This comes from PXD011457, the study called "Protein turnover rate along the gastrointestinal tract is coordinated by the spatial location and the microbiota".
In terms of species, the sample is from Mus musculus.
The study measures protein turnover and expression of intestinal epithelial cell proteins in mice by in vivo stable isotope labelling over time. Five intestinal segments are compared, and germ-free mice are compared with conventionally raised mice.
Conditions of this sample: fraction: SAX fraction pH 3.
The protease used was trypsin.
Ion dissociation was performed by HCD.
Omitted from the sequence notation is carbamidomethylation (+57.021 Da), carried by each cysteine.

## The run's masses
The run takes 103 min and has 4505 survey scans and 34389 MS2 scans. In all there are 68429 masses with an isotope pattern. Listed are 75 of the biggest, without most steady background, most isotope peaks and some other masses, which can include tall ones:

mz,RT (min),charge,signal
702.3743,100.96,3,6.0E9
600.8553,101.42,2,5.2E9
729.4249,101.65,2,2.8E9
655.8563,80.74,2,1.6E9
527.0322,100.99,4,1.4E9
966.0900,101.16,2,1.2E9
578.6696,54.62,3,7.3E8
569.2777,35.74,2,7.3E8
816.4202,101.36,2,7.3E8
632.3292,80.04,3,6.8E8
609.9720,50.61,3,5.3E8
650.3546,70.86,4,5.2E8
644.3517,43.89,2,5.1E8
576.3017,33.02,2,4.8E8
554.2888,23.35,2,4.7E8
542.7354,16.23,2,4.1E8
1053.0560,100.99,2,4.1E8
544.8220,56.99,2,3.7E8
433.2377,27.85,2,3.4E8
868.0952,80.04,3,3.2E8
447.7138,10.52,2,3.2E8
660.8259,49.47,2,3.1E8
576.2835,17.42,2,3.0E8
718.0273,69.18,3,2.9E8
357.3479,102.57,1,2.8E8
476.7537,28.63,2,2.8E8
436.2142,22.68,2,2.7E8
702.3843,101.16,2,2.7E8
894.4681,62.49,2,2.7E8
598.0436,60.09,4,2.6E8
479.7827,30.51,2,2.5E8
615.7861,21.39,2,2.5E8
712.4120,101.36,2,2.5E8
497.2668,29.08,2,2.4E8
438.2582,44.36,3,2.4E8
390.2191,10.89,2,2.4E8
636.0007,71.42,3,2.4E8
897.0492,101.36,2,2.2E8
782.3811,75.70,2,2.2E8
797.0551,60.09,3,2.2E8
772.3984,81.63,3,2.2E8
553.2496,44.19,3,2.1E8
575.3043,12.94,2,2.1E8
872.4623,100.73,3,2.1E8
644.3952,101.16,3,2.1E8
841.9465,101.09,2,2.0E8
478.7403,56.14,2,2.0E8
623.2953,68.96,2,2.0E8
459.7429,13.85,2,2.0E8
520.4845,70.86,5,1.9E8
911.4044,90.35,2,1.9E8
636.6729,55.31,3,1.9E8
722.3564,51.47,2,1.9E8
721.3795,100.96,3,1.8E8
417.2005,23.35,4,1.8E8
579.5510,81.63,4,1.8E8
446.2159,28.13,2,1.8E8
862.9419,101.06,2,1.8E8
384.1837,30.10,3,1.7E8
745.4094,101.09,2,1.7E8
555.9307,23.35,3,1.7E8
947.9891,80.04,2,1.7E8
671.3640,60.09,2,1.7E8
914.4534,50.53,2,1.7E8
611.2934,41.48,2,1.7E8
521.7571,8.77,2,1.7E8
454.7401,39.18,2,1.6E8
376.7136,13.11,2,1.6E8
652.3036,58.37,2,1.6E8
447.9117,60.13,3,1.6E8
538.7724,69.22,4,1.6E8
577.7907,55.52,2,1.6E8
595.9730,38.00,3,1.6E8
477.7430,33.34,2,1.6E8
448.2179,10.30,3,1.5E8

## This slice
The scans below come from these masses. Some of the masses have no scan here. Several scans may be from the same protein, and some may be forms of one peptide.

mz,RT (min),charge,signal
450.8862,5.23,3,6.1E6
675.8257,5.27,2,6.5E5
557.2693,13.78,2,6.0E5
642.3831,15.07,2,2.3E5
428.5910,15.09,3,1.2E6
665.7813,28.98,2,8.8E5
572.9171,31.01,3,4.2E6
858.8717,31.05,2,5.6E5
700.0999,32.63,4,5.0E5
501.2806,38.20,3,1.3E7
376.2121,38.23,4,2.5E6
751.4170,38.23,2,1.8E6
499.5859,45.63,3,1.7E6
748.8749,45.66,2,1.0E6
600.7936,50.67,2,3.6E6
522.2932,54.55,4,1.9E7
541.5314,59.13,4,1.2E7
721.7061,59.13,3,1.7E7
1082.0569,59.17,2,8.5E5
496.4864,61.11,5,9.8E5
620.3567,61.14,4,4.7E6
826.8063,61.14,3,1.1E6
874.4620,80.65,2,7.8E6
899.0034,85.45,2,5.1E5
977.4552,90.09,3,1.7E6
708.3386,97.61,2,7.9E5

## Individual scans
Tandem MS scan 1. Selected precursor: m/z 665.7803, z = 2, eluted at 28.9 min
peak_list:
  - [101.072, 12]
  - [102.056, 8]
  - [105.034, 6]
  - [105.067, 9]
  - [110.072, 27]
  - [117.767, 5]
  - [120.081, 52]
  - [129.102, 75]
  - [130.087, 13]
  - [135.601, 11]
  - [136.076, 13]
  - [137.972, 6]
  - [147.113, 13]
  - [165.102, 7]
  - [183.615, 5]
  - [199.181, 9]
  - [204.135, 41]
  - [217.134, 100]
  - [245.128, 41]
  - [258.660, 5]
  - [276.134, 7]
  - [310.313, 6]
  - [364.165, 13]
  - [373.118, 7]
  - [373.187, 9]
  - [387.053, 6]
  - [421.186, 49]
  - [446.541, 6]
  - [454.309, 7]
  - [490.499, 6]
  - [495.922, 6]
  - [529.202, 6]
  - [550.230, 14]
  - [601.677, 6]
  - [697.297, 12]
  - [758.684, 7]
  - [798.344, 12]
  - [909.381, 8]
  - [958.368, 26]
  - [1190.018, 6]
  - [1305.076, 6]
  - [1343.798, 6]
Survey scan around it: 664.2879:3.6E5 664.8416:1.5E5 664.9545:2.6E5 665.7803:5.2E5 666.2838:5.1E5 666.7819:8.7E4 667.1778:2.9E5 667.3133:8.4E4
First choice: PFQCTFEGCGK 0.99
Peaks accounted for:
ion	m/z
y1	147.113
y2	204.135
y3	364.165
y4	421.186
y5	550.230
y6	697.297
y7	798.344
y8	958.368
b2	245.128
b3	373.187
y1-H2O	129.102
y1-NH3	130.087
a2	217.134
int(FQ)	276.134
Imm-Q	101.072
Imm-E	102.056
Imm-F	120.081

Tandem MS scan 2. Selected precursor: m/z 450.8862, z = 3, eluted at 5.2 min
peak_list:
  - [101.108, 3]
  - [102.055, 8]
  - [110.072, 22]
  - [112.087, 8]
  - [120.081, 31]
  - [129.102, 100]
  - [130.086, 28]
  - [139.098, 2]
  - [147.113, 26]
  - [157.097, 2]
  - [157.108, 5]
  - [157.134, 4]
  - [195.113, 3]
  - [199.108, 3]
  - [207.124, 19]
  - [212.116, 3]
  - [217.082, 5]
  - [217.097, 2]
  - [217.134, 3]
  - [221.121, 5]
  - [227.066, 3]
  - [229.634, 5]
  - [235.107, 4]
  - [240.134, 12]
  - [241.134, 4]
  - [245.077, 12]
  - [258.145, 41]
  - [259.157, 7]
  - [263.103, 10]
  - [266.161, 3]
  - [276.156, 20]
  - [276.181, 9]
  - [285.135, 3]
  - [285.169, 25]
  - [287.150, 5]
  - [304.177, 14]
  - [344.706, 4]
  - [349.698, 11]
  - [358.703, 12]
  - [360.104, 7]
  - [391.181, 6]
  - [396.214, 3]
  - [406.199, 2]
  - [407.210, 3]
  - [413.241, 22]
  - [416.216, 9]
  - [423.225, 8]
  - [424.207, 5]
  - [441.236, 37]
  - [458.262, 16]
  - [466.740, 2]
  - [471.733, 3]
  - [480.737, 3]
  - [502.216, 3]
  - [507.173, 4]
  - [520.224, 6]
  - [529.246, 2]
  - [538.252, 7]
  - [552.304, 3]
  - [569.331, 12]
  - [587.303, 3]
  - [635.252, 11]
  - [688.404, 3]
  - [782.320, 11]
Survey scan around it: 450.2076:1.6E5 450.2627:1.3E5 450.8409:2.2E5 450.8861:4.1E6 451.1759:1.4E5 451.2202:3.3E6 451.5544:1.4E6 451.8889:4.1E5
First choice: RFHKFDEDEK 0.99
Peaks accounted for:
ion	m/z
y1	147.113
y2	276.156
y3	391.181
y4	520.224
y5	635.252
y6	782.320
b2	304.177
b3	441.236
b3++	221.121
b4	569.331
b4++	285.169
b5++	358.703
b6++	416.216
b7++	480.737
b8++	538.252
y1-H2O	129.102
y1-NH3	130.086
y2-H2O	258.145
y4-H2O	502.216
b2-NH3	287.150
b3-H2O	423.225
b3-NH3	424.207
b3-H2O++	212.116
b4-NH3	552.304
b5-H2O++	349.698
b6-H2O++	407.210
b7-H2O++	471.733
b8-H2O++	529.246
a2	276.181
a3	413.241
int(DE-CO)	217.082
int(DE-H2O)	227.066
int(FD-CO)	235.107
int(DE)	245.077
int(FD)	263.103
int(HK)	266.161
int(FH)	285.135
int(DED)	360.104
int(FDED)	507.173
Imm-K	101.108
Imm-E	102.055
Imm-H	110.072
Imm-R-NH3	112.087
Imm-F	120.081

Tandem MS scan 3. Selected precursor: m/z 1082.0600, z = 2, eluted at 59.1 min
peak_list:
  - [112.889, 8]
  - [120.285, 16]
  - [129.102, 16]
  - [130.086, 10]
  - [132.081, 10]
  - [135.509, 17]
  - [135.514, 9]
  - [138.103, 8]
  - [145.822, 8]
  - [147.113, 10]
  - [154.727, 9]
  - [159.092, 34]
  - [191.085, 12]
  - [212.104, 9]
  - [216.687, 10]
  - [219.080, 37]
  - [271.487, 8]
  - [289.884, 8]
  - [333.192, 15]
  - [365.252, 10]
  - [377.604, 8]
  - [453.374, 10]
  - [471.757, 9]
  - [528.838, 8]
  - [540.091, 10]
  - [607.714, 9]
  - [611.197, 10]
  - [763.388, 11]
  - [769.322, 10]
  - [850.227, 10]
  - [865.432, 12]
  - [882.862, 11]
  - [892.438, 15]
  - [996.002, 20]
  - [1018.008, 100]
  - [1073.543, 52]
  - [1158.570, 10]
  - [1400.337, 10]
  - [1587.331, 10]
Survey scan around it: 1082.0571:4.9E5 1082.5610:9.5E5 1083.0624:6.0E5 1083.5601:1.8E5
First choice: SMLFQRELRPNEEVTWK 0.90
Peaks accounted for:
ion	m/z
y1	147.113
y2	333.192
y9	1158.570
b2	219.080
b6	763.388
b7	892.438
b14++	865.432
y1-H2O	129.102
y1-NH3	130.086
a2	191.085
parent-NH3++	1073.543
Imm-W	159.092

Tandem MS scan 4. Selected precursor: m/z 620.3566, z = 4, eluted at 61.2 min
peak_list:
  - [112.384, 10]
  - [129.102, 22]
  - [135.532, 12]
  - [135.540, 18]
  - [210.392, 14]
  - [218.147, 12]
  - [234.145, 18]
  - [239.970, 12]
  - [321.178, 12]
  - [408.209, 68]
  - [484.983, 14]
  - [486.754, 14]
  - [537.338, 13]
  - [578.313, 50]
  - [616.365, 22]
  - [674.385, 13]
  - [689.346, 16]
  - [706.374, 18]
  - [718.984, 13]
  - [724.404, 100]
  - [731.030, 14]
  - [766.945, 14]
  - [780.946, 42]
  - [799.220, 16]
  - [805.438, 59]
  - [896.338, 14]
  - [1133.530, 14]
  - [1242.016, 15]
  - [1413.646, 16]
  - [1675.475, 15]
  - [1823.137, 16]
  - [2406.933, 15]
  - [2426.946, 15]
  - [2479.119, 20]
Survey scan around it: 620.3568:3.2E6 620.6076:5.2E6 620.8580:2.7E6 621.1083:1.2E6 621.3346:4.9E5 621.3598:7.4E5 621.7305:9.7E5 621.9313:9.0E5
First choice: AAAPRKKPAGPSVSELIVQAVSSSK 0.90
Peaks accounted for:
ion	m/z
y2	234.145
y3	321.178
y4	408.209
y6	578.313
y7	706.374
y8	805.438
b13++	616.365
b15++	724.404
b16++	780.946
y1-H2O	129.102
y7-NH3	689.346

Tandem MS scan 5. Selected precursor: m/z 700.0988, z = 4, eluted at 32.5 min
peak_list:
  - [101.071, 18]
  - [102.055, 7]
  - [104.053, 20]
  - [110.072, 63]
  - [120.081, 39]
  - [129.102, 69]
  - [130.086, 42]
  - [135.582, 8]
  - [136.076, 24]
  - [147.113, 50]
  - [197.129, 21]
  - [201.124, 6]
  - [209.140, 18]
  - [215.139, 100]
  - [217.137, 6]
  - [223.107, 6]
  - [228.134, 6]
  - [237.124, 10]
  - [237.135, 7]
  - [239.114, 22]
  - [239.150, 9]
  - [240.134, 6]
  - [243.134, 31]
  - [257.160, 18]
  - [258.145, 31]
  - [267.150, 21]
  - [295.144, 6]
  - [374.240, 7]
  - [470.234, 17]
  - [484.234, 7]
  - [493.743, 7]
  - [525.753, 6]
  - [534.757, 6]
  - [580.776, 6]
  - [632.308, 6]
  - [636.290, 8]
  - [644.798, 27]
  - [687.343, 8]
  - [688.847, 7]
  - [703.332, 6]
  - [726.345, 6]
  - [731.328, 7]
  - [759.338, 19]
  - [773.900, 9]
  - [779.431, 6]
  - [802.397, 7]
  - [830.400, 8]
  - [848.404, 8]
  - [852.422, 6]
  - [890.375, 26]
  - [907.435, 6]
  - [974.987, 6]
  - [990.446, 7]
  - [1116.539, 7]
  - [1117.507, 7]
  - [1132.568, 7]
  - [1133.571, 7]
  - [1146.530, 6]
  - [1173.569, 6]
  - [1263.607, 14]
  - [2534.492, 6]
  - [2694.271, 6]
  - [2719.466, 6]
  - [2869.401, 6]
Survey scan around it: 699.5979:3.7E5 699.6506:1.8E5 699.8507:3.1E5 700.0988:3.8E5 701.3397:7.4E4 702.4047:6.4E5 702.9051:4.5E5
First choice: ELMTHHVHTYGLIMGGSNRSAEVQK picked at isotope +2 0.90
Peaks accounted for:
ion	m/z
y1	147.113
y3	374.240
y11	1132.568
y12	1263.607
y12++	632.308
y13++	688.847
y15++	773.900
b2	243.134
b7	848.404
y1-H2O	129.102
y1-NH3	130.086
y2-H2O	257.160
y2-NH3	258.145
b6-H2O	731.328
b7-H2O	830.400
b8-H2O++	484.234
b9-H2O++	534.757
b11-H2O++	644.798
a1	102.055
a2	215.139
int(HV-CO)	209.140
int(VQ)	228.134
int(HV)	237.135
int(TH)	239.114
Imm-Q	101.071
Imm-M	104.053
Imm-H	110.072
Imm-Y	136.076
y11 iso1	1133.571

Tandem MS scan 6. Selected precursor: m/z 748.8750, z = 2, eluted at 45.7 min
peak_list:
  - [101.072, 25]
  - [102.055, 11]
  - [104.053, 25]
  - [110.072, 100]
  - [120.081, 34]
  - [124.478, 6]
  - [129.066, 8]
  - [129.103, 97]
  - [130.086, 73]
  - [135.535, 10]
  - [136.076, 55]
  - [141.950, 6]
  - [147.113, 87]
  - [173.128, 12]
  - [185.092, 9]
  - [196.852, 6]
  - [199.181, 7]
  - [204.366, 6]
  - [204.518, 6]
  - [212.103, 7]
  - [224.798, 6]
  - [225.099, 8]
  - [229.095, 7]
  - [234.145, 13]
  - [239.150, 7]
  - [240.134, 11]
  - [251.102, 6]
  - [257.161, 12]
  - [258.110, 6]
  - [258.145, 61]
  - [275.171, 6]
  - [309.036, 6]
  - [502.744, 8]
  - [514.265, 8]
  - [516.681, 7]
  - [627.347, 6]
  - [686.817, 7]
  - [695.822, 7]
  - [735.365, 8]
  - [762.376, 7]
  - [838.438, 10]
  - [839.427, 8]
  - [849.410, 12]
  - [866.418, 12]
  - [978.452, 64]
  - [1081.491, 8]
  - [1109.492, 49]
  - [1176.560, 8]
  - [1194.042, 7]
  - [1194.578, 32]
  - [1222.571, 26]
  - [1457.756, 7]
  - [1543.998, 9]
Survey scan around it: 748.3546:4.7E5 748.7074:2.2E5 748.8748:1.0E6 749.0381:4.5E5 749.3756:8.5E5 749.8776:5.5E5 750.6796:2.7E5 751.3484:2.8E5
First choice: ETERFVSEMLQK 0.99
Peaks accounted for:
ion	m/z
y1	147.113
y2	275.171
y6	735.365
b6	762.376
b7	849.410
b8	978.452
b9	1109.492
b10	1222.571
y1-H2O	129.103
y1-NH3	130.086
y2-H2O	257.161
y2-NH3	258.145
a1	102.055
a9	1081.491
a10	1194.578
Imm-Q	101.072
Imm-M	104.053
Imm-F	120.081

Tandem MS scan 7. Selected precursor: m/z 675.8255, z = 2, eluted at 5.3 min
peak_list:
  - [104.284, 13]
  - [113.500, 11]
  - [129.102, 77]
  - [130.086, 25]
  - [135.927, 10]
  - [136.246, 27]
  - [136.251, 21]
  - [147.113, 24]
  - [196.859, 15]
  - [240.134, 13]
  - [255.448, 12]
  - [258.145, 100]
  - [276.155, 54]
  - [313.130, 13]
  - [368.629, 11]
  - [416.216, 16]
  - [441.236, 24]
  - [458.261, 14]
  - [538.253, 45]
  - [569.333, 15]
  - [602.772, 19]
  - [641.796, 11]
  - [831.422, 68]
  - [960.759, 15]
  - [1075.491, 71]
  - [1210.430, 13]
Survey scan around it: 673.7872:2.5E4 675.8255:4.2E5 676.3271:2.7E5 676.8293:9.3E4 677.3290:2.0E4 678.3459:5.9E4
Same neutral mass as scan 2, in a different charge state and at about the same time. The peaks in common include scan 2's b3, b4, b6++, b8++, y1 and y2.
First choice: RFHKFDEDEK 0.99
Peaks accounted for:
ion	m/z
y1	147.113
y2	276.155
b3	441.236
b4	569.333
b6	831.422
b6++	416.216
b8	1075.491
b8++	538.253
b9++	602.772
y1-H2O	129.102
y1-NH3	130.086
y2-H2O	258.145

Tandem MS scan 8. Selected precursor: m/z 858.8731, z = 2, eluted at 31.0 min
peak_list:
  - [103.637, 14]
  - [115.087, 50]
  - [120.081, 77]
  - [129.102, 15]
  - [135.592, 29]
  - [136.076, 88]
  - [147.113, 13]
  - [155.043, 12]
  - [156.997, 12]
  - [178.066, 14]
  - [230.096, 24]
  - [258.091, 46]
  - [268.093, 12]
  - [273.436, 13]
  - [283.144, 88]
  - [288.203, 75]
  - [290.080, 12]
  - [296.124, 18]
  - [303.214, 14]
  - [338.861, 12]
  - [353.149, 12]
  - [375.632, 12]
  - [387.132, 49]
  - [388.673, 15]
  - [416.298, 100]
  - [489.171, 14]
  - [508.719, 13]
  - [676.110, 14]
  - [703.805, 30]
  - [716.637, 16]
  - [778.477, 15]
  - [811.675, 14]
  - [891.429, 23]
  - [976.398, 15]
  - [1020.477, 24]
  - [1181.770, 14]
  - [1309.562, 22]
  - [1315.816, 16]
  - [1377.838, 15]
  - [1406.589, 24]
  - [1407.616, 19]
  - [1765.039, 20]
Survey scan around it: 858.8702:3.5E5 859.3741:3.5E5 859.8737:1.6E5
First choice: FYPCEECAEDIRK 0.99
Peaks accounted for:
ion	m/z
y1	147.113
y2	303.214
y3	416.298
y7	891.429
y8	1020.477
y10	1309.562
y11	1406.589
y11++	703.805
y1-H2O	129.102
a2	283.144
int(PC-CO)	230.096
int(PC)	258.091
int(CE)	290.080
int(PCE)	387.132
Imm-F	120.081
Imm-Y	136.076

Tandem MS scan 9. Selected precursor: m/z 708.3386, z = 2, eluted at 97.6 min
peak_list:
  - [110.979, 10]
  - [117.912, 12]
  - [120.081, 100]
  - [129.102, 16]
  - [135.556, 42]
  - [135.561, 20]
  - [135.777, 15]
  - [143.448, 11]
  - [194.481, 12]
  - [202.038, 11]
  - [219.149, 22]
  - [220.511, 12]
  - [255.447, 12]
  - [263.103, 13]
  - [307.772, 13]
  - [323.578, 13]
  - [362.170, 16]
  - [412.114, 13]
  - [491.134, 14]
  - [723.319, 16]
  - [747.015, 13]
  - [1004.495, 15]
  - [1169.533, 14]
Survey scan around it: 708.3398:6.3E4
First choice: VFDAFLNMMAEK 0.90
Peaks accounted for:
ion	m/z
y6	723.319
y10	1169.533
b3	362.170
y1-H2O	129.102
a2	219.149
Imm-F	120.081

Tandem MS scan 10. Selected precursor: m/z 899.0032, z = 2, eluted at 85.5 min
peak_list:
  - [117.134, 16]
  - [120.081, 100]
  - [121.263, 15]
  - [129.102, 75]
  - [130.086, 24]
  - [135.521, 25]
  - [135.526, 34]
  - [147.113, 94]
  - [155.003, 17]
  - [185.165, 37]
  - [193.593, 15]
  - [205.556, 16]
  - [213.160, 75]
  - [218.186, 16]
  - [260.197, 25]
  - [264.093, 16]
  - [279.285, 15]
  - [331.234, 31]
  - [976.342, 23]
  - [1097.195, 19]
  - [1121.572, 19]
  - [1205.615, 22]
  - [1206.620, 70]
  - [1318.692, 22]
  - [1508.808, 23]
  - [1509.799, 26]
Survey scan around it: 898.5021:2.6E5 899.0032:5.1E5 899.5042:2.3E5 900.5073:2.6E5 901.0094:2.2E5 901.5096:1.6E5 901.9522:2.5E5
First choice: VLLSEFRSSGELFAIK picked at isotope +1 0.90
Peaks accounted for:
ion	m/z
y1	147.113
y2	260.197
y3	331.234
b2	213.160
b11	1205.615
b12	1318.692
y1-H2O	129.102
y1-NH3	130.086
a2	185.165
Imm-F	120.081
b11 iso1	1206.620

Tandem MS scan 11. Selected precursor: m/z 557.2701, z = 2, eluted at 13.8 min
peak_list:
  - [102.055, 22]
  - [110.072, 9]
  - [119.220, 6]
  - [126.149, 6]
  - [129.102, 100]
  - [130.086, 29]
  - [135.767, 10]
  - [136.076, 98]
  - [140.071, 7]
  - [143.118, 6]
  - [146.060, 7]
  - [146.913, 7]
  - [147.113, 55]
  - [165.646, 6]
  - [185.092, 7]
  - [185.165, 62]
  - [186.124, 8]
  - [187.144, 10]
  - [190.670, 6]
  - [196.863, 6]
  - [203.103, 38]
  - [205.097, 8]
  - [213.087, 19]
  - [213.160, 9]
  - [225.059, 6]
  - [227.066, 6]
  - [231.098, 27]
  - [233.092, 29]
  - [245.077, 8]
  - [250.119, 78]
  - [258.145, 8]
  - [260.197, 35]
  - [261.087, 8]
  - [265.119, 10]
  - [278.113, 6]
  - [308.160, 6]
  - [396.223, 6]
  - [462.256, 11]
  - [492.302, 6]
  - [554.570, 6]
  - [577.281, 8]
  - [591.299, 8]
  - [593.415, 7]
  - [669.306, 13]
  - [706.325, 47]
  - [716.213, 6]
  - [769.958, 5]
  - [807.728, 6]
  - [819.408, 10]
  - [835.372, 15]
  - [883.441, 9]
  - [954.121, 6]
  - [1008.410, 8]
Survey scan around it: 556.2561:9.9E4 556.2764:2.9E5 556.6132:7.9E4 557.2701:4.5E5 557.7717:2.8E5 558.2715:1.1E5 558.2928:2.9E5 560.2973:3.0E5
First choice: TETITYEEK 0.90
Peaks accounted for:
ion	m/z
y1	147.113
y5	669.306
y7	883.441
b2	231.098
y1-H2O	129.102
y1-NH3	130.086
y2-H2O	258.145
b2-H2O	213.087
a2	203.103
Imm-E	102.055
Imm-Y	136.076
Probably mixed in: NYEDEDSLK/2 at m/z 556.74, with y2 260.197, b2 278.113, y4 462.256, y5 591.299, y6 706.325, y7 835.372

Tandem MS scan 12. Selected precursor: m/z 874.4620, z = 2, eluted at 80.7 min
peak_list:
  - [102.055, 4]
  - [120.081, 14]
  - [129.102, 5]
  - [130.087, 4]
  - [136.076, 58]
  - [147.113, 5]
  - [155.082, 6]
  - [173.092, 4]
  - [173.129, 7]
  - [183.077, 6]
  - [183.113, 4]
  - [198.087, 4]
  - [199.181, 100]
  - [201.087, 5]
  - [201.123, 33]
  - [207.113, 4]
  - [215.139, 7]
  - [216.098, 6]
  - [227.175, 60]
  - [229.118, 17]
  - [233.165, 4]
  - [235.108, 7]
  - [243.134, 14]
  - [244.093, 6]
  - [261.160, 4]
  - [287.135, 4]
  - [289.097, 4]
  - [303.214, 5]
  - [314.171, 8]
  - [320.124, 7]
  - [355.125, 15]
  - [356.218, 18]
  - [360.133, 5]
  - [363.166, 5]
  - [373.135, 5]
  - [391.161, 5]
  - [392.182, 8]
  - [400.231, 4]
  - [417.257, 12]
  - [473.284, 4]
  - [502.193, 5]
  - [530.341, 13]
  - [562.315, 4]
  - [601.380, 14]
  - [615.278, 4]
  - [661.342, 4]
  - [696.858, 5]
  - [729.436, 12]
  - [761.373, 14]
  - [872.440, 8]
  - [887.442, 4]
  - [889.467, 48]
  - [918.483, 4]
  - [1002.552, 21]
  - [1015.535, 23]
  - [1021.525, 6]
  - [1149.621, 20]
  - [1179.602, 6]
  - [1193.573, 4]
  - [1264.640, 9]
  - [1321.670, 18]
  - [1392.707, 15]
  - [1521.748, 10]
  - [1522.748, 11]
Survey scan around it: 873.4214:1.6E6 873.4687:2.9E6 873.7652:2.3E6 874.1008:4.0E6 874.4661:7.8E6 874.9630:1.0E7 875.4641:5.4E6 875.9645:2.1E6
First choice: LLEAGDFICQALNRK 0.99
Peaks accounted for:
ion	m/z
y1	147.113
y2	303.214
y3	417.257
y4	530.341
y5	601.380
y6	729.436
y7	889.467
y8	1002.552
y9	1149.621
y10	1264.640
y11	1321.670
y11++	661.342
y12	1392.707
y12++	696.858
y13	1521.748
y13++	761.373
b2	227.175
b3	356.218
y1-H2O	129.102
y1-NH3	130.087
y3-NH3	400.231
y7-NH3	872.440
a2	199.181
int(EA-CO)	173.092
int(EA-H2O)	183.077
int(EA)	201.087
int(LE-CO)	215.139
int(FI-CO)	233.165
int(LE)	243.134
int(AGD)	244.093
int(FI)	261.160
int(CQ)	289.097
int(LEA)	314.171
int(GDF)	320.124
int(CQA)	360.133
int(EAGD)	373.135
int(AGDF)	391.161
Imm-E	102.055
Imm-F	120.081
y13 iso1	1522.748

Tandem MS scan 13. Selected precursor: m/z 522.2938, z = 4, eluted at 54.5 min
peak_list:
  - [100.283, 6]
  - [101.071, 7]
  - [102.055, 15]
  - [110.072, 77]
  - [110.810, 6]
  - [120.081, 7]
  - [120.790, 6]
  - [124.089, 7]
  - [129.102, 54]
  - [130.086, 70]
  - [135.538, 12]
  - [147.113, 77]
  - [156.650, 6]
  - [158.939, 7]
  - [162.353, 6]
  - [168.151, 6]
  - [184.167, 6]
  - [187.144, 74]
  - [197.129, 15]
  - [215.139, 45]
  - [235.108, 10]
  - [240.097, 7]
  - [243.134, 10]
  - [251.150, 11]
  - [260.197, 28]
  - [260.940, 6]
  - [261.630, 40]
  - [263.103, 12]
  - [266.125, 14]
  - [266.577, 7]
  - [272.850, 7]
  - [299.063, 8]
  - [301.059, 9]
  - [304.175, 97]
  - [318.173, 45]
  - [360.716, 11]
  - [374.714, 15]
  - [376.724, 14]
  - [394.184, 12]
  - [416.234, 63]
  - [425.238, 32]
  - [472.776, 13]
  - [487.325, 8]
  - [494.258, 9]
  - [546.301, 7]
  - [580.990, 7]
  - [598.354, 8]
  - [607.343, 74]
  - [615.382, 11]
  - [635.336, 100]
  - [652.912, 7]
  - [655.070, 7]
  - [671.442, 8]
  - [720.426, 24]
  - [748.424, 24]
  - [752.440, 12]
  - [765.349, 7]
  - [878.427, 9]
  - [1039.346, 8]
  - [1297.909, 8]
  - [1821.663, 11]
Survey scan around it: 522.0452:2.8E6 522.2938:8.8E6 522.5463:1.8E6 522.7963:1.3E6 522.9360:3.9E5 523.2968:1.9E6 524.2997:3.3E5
First choice: HRNGGLITLEELHQQVLK picked at isotope +1 0.99
Peaks accounted for:
ion	m/z
y1	147.113
y2	260.197
y4	487.325
y5	615.382
y6	752.440
y6++	376.724
b5++	261.630
b6	635.336
b6++	318.173
b7	748.424
b7++	374.714
b8++	425.238
b10++	546.301
y1-H2O	129.102
y1-NH3	130.086
y5-NH3	598.354
b8-H2O++	416.234
b9-H2O++	472.776
a6	607.343
a7	720.426
int(IT-CO)	187.144
int(IT-H2O)	197.129
int(IT)	215.139
int(LE)	243.134
int(LH)	251.150
int(HQ)	266.125
int(HQQ)	394.184
Imm-Q	101.071
Imm-E	102.055
Imm-H	110.072

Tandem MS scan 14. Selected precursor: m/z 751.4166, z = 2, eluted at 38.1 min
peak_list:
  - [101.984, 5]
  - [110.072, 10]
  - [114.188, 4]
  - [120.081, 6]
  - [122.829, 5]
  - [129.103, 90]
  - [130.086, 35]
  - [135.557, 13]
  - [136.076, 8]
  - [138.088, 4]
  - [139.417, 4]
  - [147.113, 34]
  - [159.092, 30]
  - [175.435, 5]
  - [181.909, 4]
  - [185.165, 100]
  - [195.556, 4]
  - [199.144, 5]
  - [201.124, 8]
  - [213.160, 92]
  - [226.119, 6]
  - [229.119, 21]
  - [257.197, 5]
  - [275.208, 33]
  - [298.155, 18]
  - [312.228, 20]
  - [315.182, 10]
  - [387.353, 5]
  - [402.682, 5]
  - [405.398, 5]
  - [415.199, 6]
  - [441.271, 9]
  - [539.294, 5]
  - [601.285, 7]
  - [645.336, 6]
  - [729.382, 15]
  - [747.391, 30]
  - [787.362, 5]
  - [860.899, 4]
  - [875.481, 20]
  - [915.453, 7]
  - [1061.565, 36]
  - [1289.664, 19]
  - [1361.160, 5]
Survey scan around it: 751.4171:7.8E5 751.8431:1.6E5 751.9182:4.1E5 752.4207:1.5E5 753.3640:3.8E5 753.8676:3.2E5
First choice: LVVEWKLEDDKK 0.99
Peaks accounted for:
ion	m/z
y1	147.113
y2	275.208
y6	747.391
y7	875.481
y8	1061.565
y10	1289.664
y10++	645.336
b2	213.160
b3	312.228
b4	441.271
y1-H2O	129.103
y1-NH3	130.086
y2-H2O	257.197
y6-H2O	729.382
a2	185.165
int(VV)	199.144
int(VE-CO)	201.124
int(VE)	229.119
int(WK)	315.182
int(VEW)	415.199
Imm-W	159.092

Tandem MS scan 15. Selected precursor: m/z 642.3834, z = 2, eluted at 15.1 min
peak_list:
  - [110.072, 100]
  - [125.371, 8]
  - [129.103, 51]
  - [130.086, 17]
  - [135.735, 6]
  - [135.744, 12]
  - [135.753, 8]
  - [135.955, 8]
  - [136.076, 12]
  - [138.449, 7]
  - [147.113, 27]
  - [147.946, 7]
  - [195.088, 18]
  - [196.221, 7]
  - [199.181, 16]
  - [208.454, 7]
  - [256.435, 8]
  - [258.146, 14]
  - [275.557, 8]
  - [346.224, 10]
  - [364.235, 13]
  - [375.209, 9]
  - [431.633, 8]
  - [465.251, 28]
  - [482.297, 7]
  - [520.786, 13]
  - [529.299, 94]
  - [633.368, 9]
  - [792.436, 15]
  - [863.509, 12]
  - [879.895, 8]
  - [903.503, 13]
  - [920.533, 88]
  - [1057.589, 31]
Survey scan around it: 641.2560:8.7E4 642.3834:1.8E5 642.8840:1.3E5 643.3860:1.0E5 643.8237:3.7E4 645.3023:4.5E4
First choice: LIHGGVRYLQK 0.90
Peaks accounted for:
ion	m/z
y1	147.113
y7	863.509
y8	920.533
y9	1057.589
y9++	529.299
b3	364.235
y1-H2O	129.103
y1-NH3	130.086
y2-NH3	258.146
y8-NH3	903.503
y9-NH3++	520.786
b3-H2O	346.224
a2	199.181
int(HG)	195.088
Imm-H	110.072
Imm-Y	136.076

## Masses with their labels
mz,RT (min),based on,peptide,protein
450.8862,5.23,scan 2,RFHKFDEDEK,Gpd2
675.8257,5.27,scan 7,RFHKFDEDEK,Gpd2
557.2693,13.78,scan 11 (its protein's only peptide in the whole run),TETITYEEK,Trak1 (rests on one peptide)
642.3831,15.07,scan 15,LIHGGVRYLQK,Gpd2
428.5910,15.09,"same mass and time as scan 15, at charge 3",LIHGGVRYLQK,Gpd2
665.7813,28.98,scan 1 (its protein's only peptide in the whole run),PFQCTFEGCGK,Yy1 (rests on one peptide)
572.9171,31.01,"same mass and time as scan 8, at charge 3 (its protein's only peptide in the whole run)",FYPCEECAEDIRK,Gfer (rests on one peptide)
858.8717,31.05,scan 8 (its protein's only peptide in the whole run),FYPCEECAEDIRK,Gfer (rests on one peptide)
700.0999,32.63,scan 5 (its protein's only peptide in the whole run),ELMTHHVHTYGLIMGGSNRSAEVQK picked at isotope +2,Ddx18 (rests on one peptide)
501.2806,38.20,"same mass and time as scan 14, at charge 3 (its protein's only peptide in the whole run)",LVVEWKLEDDKK,Npc2 (rests on one peptide)
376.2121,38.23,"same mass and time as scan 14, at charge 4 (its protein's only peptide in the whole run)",LVVEWKLEDDKK,Npc2 (rests on one peptide)
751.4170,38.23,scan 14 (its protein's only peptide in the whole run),LVVEWKLEDDKK,Npc2 (rests on one peptide)
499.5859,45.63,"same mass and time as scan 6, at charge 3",ETERFVSEMLQK,Gda
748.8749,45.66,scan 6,ETERFVSEMLQK,Gda
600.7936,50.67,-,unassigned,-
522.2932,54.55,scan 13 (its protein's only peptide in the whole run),HRNGGLITLEELHQQVLK picked at isotope +1,Snf8 (rests on one peptide)
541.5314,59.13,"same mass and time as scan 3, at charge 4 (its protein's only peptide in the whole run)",SMLFQRELRPNEEVTWK,Ndufb1 (rests on one peptide)
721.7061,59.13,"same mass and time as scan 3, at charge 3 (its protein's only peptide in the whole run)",SMLFQRELRPNEEVTWK,Ndufb1 (rests on one peptide)
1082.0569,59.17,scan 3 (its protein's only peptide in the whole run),SMLFQRELRPNEEVTWK,Ndufb1 (rests on one peptide)
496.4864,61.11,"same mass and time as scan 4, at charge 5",AAAPRKKPAGPSVSELIVQAVSSSK,H1-1
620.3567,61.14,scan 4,AAAPRKKPAGPSVSELIVQAVSSSK,H1-1
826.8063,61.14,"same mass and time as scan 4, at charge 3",AAAPRKKPAGPSVSELIVQAVSSSK,H1-1
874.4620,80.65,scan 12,LLEAGDFICQALNRK,Hmgcl
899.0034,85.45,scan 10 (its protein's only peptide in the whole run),VLLSEFRSSGELFAIK picked at isotope +1,Pkn1 (rests on one peptide)
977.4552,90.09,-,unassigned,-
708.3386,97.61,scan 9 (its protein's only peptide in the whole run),VFDAFLNMMAEK,Pi4ka (rests on one peptide)

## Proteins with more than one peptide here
- Scans 2, 7 and 15: 2 peptides of Glycerol-3-phosphate dehydrogenase, mitochondrial (Gpd2, Q64521). These scans cover residues 114-124 and 631-640 of its 727 residues.